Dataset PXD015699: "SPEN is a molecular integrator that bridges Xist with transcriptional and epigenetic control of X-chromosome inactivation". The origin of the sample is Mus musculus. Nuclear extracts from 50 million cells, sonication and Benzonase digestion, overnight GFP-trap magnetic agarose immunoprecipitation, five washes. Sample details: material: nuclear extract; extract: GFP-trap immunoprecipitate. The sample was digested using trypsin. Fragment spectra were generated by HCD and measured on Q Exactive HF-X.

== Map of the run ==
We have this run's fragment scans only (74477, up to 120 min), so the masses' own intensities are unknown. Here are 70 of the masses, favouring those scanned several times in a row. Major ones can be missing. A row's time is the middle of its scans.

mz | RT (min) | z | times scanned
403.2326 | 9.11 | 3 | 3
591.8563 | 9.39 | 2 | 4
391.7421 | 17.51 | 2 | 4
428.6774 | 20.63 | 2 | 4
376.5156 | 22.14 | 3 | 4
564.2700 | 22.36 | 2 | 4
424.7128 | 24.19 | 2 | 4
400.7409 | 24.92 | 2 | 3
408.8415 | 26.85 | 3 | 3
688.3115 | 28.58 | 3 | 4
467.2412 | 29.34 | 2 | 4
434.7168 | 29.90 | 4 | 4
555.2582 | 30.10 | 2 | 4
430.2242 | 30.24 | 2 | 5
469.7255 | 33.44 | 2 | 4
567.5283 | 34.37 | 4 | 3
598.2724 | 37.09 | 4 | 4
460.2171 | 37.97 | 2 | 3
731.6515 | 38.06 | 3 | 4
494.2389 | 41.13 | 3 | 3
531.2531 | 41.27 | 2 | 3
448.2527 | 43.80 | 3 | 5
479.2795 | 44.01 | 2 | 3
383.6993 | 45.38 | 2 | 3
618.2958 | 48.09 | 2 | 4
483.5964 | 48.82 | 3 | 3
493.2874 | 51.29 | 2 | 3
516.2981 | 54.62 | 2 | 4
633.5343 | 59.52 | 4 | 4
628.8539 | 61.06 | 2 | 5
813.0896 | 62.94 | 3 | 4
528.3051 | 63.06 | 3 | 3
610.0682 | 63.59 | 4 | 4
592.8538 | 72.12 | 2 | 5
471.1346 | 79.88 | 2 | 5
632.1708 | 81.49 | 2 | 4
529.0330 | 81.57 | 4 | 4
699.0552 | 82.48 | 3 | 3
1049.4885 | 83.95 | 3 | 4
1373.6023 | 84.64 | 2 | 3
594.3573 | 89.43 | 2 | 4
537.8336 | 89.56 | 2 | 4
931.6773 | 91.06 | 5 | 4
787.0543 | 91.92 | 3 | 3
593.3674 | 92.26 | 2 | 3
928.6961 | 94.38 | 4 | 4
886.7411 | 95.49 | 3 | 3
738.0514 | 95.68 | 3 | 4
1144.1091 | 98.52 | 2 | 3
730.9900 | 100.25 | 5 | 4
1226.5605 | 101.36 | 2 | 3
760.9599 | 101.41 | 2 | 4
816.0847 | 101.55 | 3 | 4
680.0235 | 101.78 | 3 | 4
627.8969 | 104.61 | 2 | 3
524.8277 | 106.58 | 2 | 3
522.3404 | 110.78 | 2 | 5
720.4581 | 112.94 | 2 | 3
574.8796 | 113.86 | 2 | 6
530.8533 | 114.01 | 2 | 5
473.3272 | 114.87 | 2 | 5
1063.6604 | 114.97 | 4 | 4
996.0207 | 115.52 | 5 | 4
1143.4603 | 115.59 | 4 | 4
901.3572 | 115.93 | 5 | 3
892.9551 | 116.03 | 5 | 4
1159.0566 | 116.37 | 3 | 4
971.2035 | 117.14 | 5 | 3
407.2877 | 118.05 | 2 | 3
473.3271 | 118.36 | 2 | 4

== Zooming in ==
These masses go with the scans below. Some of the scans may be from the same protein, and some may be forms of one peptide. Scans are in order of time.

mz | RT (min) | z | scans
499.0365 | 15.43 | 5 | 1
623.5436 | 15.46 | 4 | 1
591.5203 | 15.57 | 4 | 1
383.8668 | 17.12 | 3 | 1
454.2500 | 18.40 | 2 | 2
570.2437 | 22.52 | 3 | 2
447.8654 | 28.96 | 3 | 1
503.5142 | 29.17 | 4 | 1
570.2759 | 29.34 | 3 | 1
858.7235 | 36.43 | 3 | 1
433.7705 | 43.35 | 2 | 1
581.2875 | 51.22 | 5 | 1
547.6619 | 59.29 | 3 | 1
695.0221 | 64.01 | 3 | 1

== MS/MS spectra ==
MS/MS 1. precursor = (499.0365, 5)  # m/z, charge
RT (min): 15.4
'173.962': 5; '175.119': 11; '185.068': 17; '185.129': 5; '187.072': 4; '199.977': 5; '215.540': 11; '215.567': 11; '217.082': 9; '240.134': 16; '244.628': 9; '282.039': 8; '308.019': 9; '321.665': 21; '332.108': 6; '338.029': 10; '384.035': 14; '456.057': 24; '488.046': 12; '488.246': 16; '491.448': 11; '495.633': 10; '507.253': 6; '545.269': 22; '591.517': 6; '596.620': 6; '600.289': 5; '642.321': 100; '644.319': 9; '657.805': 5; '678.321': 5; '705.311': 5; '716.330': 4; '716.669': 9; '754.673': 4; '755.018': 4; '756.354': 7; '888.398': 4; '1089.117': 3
Peptide matches:
- KTDDGSTEKSKDADDQKPGPSER - probable
Protein: Scaffold attachment factor B1 (Safb, D3YXK2)
Ion assignments:
175.119	y_1
488.246	y_4
244.628	y_4 2+
545.269	y_5
642.321	y_6
321.665	y_6 2+
507.253	y_9 2+
600.289	y_11 2+
657.805	y_12 2+
716.330	y_20 3+
754.673	y_21 3+
705.311	b_7
756.354	y_14-H2O 2+
495.633	precursor-NH3 5+
187.072	internal DA
217.082	internal TD
332.108	internal TDD
716.669	y_20 3+ isotope

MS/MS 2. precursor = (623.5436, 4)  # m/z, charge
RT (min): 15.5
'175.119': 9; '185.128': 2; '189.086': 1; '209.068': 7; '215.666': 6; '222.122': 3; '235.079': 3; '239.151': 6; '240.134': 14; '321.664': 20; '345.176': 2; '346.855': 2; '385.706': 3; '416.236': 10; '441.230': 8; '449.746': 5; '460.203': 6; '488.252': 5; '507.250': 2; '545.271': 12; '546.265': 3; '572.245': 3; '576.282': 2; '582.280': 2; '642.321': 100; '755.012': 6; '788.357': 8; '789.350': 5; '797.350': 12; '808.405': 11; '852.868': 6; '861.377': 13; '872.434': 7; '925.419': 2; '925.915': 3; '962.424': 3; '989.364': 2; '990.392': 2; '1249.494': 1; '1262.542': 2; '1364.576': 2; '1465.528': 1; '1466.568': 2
The same neutral mass as scan 1, at another charge and at about the same time. Recurring here: scan 1's y_1, y_4, y_5, y_6, y_6 2+ and y_9 2+.
Peptide matches:
- KTDDGSTEKSKDADDQKPGPSER - confident
Protein: Scaffold attachment factor B1 (Safb, D3YXK2)
Ion assignments:
175.119	y_1
488.252	y_4
545.271	y_5
642.321	y_6
321.664	y_6 2+
385.706	y_7 2+
449.746	y_8 2+
507.250	y_9 2+
788.357	y_22 3+
345.176	b_3
460.203	b_4
962.424	b_9
797.350	b_15 2+
861.377	b_16 2+
925.419	b_17 2+
441.230	y_8-NH3 2+
852.868	b_16-NH3 2+
189.086	internal ST
925.915	b_17 2+ isotope

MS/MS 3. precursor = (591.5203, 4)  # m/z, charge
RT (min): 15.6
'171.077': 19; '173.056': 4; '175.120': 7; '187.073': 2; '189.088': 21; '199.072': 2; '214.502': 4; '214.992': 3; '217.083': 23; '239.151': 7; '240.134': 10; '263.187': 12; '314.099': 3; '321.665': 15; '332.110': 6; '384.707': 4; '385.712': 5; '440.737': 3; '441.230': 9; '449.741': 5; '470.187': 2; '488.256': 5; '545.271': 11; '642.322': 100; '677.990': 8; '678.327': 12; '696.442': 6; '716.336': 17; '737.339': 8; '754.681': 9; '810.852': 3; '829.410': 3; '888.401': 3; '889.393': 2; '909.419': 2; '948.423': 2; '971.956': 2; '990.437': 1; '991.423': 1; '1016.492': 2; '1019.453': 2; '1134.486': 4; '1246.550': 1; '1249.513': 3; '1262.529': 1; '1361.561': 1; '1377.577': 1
Compared with scan 2, the neutral mass is about 128.09 Da lighter. The peaks in common include that scan's y_1, y_5, y_6, y_6 2+, y_7 2+ and y_8 2+. Shifted by that mass: scan 2's b_3 to 217.083 (b_2 here), b_4 to 332.110 (b_3 here).
Peptide matches:
- TDDGSTEKSKDADDQKPGPSER - probable
Protein: Scaffold attachment factor B1 (Safb, D3YXK2)
Ion assignments:
175.120	y_1
545.271	y_5
642.322	y_6
321.665	y_6 2+
385.712	y_7 2+
449.741	y_8 2+
829.410	y_15 2+
1016.492	y_19 2+
677.990	y_19 3+
716.336	y_20 3+
754.681	y_21 3+
217.083	b_2
332.110	b_3
440.737	y_8-H2O 2+
441.230	y_8-NH3 2+
199.072	b_2-H2O
314.099	b_3-H2O
189.088	a_2
173.056	internal DG
187.073	internal DA
678.327	y_19 3+ isotope

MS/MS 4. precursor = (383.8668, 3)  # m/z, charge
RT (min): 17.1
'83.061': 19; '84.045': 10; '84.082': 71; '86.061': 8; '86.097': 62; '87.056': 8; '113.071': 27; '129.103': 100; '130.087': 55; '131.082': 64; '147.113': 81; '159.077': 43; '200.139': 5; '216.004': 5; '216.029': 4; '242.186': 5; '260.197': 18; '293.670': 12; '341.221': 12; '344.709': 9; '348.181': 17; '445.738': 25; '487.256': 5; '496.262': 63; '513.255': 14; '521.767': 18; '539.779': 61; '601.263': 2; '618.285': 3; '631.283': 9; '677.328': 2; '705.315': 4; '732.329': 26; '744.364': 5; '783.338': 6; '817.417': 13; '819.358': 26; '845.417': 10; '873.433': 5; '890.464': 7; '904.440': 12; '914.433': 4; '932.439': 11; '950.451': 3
Peptide matches:
- ASTSDRSANLK - confident
Protein: Scaffold attachment factor B1 (Safb, D3YXK2)
Ion assignments:
147.113	y_1
260.197	y_2
344.709	y_6 2+
890.464	y_8
445.738	y_8 2+
496.262	y_9 2+
539.779	y_10 2+
159.077	b_2
618.285	b_6
705.315	b_7
129.103	y_1-H2O
130.087	y_1-NH3
242.186	y_2-H2O
487.256	y_9-H2O 2+
601.263	b_6-NH3
131.082	a_2
84.082	K-NH3 immonium
86.097	L/I immonium
87.056	N immonium

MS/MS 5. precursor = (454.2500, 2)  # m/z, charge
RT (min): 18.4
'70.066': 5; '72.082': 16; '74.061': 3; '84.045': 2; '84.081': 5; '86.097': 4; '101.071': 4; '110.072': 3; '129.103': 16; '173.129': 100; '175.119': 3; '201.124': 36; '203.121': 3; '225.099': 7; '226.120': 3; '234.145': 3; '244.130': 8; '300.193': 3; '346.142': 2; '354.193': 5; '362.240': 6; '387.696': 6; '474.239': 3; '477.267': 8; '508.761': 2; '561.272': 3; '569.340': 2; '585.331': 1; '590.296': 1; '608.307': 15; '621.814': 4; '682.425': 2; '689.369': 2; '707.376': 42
Peptide matches:
- TVVMDKSK - confident
Protein: Scaffold attachment factor B1 (Safb, D3YXK2) (or a close relative)
Ion assignments:
234.145	y_2
362.240	y_3
477.267	y_4
608.307	y_5
707.376	y_6
354.193	y_6 2+
201.124	b_2
300.193	b_3
129.103	y_1-H2O
590.296	y_5-H2O
689.369	y_6-H2O
74.061	a_1
173.129	a_2
244.130	internal DK
346.142	internal VMD
474.239	internal VMDK
72.082	V immonium
84.081	K-NH3 immonium

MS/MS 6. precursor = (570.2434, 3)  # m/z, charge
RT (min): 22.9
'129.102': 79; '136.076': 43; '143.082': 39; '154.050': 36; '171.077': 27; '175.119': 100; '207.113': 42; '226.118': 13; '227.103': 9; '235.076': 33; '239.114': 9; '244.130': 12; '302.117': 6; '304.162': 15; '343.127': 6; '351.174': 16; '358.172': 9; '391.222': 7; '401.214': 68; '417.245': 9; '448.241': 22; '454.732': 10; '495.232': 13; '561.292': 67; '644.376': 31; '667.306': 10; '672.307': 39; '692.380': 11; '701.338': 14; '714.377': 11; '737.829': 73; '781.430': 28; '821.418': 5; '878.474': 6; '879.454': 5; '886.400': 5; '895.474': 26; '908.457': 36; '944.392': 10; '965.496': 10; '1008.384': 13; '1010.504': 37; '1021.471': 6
Peptide matches:
- SM[Oxidation]MGDREGQHYPER - confident
Protein: Scaffold attachment factor B1 (Safb, D3YXK2)
Ion assignments:
175.119	y_1
304.162	y_2
401.214	y_3
701.338	y_5
351.174	y_5 2+
672.307	y_11 2+
737.829	y_12 2+
235.076	b_2
1008.384	b_9
171.077	b_2-CH4SO
302.117	b_3-CH4SO
944.392	b_9-CH4SO
136.076	Y immonium
Likely co-fragmented peptide: KDNHNLIER (2+, m/z 569.80): b_2 244.130, b_3 358.172, y_3 417.245, b_4 495.232, y_5 644.376, y_6 781.430, y_7 895.474, y_8 1010.504

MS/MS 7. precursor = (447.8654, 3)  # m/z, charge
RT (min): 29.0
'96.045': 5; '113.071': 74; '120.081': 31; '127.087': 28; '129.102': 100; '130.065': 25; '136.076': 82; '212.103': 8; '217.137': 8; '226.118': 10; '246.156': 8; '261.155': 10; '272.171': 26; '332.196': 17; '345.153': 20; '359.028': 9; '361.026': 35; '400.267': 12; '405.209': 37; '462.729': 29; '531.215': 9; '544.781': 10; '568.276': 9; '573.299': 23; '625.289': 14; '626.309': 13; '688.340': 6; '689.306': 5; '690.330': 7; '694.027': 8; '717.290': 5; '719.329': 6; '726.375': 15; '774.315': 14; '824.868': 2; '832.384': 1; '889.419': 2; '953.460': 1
Peptide matches:
- DSRDGWGYGSNK - probable
Protein: Scaffold attachment factor B1 (Safb, D3YXK2)
Ion assignments:
261.155	y_2
405.209	y_4
568.276	y_5
625.289	y_6
531.215	b_5
717.290	b_6
774.315	b_7
129.102	y_1-H2O
136.076	Y immonium

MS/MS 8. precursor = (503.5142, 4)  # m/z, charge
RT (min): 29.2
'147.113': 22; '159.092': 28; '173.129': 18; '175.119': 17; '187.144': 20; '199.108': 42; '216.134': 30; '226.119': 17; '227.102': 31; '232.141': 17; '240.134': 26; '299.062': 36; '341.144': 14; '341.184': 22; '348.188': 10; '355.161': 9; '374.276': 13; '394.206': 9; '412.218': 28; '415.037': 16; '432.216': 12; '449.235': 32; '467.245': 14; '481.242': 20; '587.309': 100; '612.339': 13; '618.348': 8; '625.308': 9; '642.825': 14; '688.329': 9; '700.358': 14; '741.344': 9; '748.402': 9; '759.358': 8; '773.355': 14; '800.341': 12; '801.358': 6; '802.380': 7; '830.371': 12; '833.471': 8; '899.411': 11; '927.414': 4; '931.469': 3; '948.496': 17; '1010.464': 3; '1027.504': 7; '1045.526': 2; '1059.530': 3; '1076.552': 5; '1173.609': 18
Peptide matches:
- APTAALSPEPQDSKEDVKK - confident
Protein: Scaffold attachment factor B1 (Safb, D3YXK2) (or a close relative)
Ion assignments:
147.113	y_1
374.276	y_3
618.348	y_5
833.471	y_7
948.496	y_8
1076.552	y_9
1173.609	y_10
587.309	y_10 2+
700.358	y_12 2+
467.245	y_12 3+
341.184	b_4
412.218	b_5
612.339	b_7
931.469	y_8-NH3
1059.530	y_9-NH3
642.825	y_11-H2O 2+
394.206	b_5-H2O
1045.526	b_11-H2O
341.144	internal PQD
355.161	internal EPQ

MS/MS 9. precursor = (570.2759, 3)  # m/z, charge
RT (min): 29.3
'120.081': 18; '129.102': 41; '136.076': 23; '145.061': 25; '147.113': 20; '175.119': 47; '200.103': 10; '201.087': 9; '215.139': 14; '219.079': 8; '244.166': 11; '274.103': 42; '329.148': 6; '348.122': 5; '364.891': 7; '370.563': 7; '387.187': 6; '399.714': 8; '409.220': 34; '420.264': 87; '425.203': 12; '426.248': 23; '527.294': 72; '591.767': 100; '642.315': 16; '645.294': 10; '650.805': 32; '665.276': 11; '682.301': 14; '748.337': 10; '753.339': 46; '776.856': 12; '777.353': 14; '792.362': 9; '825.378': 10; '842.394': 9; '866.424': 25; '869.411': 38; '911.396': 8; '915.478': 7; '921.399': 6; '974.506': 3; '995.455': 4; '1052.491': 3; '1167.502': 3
Peptide matches:
- RAALDDRYHSDFSR - confident
Protein: Scaffold attachment factor B1 (Safb, D3YXK2)
Ion assignments:
175.119	y_1
409.220	y_3
748.337	y_6
911.396	y_7
591.767	y_9 2+
776.856	y_13 2+
527.294	b_5
642.315	b_6
399.714	b_7 2+
650.805	b_11 2+
120.081	F immonium
136.076	Y immonium
777.353	y_13 2+ isotope

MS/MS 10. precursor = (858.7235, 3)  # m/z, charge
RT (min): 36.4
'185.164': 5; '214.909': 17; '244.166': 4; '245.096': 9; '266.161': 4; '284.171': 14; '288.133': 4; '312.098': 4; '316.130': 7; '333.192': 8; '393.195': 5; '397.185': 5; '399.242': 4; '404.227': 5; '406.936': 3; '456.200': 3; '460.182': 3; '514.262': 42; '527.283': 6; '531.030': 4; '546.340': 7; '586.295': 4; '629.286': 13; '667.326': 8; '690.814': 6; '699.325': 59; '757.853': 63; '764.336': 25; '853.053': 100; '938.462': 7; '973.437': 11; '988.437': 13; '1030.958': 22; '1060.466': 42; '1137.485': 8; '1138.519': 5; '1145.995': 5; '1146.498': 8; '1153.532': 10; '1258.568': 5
Peptide matches:
- RLEDDRAWQGTADGGMMERDHK - probable
Protein: Scaffold attachment factor B1 (Safb, D3YXK2)
Ion assignments:
284.171	y_2
1060.466	y_9
973.437	y_17 2+
1030.958	y_18 2+
399.242	b_3
514.262	b_4
629.286	b_5
393.195	b_6 2+
757.853	b_13 2+
1145.995	b_20 2+
266.161	y_2-H2O
667.326	y_5-NH3
1153.532	b_9-NH3
1137.485	b_20-NH3 2+
853.053	precursor-NH3 3+
1146.498	b_20 2+ isotope

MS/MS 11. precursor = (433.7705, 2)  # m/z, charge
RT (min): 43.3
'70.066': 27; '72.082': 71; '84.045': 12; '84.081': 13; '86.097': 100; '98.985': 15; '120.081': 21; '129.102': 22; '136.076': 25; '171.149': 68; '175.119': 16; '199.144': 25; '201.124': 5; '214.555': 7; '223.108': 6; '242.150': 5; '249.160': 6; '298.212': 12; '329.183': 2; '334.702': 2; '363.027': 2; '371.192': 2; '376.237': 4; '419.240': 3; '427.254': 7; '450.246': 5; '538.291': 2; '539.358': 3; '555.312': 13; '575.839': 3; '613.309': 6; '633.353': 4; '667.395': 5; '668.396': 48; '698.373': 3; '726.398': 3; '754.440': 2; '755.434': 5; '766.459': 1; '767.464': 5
Peptide matches:
- VVLLAEGR[Label:13C(6)15N(4)] - possible
- VVILAEGR[Label:13C(6)15N(4)] - possible
Protein: S-adenosylhomocysteine hydrolase-like protein 1 (Ahcyl1, Q80SW1) (or a close relative)
Ion assignments under the best match:
242.150	y_2
371.192	y_3
555.312	y_5
668.396	y_6
334.702	y_6 2+
767.464	y_7
199.144	b_2
538.291	y_5-NH3
171.149	a_2
298.212	internal LLA
427.254	internal LLAE
72.082	V immonium
84.045	E-H2O immonium
86.097	L/I immonium

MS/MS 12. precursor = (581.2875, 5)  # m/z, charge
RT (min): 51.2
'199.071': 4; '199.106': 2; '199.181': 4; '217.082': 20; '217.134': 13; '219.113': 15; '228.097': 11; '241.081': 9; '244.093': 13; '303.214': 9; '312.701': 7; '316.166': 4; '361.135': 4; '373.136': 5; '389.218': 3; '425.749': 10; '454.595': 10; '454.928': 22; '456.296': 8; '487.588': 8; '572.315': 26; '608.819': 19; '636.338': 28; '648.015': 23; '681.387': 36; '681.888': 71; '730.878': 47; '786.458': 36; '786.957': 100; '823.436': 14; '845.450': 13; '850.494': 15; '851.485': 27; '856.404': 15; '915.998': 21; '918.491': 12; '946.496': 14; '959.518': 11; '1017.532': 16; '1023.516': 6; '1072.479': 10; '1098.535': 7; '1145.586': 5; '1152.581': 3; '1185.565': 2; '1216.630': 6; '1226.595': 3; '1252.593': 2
Peptide matches:
- SEPVKEEGSELEQPFAQATSSVGPDRK - probable
Protein: Scaffold attachment factor B1 (Safb, D3YXK2) (or a close relative)
Ion assignments:
303.214	y_2
572.315	y_5
845.450	y_8
946.496	y_9
1017.532	y_10
1145.586	y_11
1216.630	y_12
608.819	y_12 2+
730.878	y_14 2+
487.588	y_14 3+
217.082	b_2
856.404	b_8
1072.479	b_10
1185.565	b_11
199.071	b_2-H2O
316.166	internal PFA

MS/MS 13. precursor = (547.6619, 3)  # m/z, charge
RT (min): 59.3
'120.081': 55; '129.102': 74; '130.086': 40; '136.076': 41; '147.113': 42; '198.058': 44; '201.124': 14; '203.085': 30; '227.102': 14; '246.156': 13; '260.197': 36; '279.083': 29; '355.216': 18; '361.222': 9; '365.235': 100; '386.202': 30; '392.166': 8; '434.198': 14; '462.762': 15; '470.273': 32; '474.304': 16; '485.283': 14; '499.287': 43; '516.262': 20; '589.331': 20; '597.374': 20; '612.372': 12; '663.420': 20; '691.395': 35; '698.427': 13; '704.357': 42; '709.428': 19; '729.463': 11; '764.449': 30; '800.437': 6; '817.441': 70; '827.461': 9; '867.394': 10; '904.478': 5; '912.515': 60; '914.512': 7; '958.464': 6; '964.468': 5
Peptide matches:
- LSDLRVIDLRAELK - probable
Protein: Scaffold attachment factor B1 (Safb, D3YXK2) (or a close relative)
Ion assignments:
147.113	y_1
260.197	y_2
729.463	y_6
365.235	y_6 2+
663.420	y_11 2+
764.449	y_13 2+
201.124	b_2
912.515	b_8
691.395	b_12 2+
129.102	y_1-H2O
130.086	y_1-NH3
827.461	y_7-NH3
470.273	internal LRAE
Likely co-fragmented peptide: M[Oxidation]MLDDIVSR (2+, m/z 548.26): b_2 279.083, y_3 361.222, b_3 392.166, y_4 474.304, y_5 589.331, y_6 704.357, y_7 817.441

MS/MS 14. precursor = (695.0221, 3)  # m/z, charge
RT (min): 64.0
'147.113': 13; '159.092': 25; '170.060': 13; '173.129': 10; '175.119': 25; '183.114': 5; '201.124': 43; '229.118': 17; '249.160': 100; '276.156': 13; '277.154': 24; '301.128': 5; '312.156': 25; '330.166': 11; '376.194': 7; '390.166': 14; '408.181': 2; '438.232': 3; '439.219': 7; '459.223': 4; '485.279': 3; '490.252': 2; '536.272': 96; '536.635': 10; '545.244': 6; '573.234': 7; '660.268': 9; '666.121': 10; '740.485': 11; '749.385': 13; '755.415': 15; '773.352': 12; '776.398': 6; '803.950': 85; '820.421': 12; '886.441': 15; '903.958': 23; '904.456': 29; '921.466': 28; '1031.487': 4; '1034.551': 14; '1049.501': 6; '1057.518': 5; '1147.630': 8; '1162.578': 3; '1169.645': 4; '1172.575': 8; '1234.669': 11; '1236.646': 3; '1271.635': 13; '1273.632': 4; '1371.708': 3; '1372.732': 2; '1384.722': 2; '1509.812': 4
Peptide matches:
- YLSFNSHSLITANVPYEK - confident
Protein: F-box/WD repeat-containing protein 8 (Fbxw8, Q8BIA4)
Ion assignments:
147.113	y_1
276.156	y_2
439.219	y_3
536.272	y_4
749.385	y_6
820.421	y_7
921.466	y_8
1034.551	y_9
1147.630	y_10
1234.669	y_11
903.958	y_16 2+
277.154	b_2
1049.501	b_9
904.456	b_16 2+
1031.487	b_9-H2O
249.160	a_2
173.129	internal LS-CO
183.114	internal LS-H2O
201.124	internal LS
390.166	internal PYE

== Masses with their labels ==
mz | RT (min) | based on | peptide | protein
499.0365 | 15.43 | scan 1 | KTDDGSTEKSKDADDQKPGPSER | Safb
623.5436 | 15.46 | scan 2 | KTDDGSTEKSKDADDQKPGPSER | Safb
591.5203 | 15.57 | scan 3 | TDDGSTEKSKDADDQKPGPSER | Safb
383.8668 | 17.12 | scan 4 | ASTSDRSANLK | Safb
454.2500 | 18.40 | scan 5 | TVVMDKSK | Safb (or a close relative)
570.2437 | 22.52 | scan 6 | SM[Oxidation]MGDREGQHYPER | Safb
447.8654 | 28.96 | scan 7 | DSRDGWGYGSNK | Safb
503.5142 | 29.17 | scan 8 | APTAALSPEPQDSKEDVKK | Safb (or a close relative)
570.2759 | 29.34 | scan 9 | RAALDDRYHSDFSR | Safb
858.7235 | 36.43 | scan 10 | RLEDDRAWQGTADGGMMERDHK | Safb
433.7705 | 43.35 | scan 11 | VVLLAEGR[Label:13C(6)15N(4)] (I or L uncertain) | Ahcyl1 (or a close relative)
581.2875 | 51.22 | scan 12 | SEPVKEEGSELEQPFAQATSSVGPDRK | Safb (or a close relative)
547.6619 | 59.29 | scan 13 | LSDLRVIDLRAELK | Safb (or a close relative)
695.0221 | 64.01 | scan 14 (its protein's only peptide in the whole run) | YLSFNSHSLITANVPYEK | Fbxw8 (rests on one peptide)

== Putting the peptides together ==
- Scans 1, 2, 3, 4, 5, 6, 7, 8, 9, 10, 12 and 13: 11 peptides of Scaffold attachment factor B1 (Safb, D3YXK2). These scans cover residues 31-44, 227-253, 360-378, 526-536, 549-571, 585-592, 751-764, 792-805, 815-826 and 848-869 of its 937 residues. 4 of the peptides could also come from a close relative.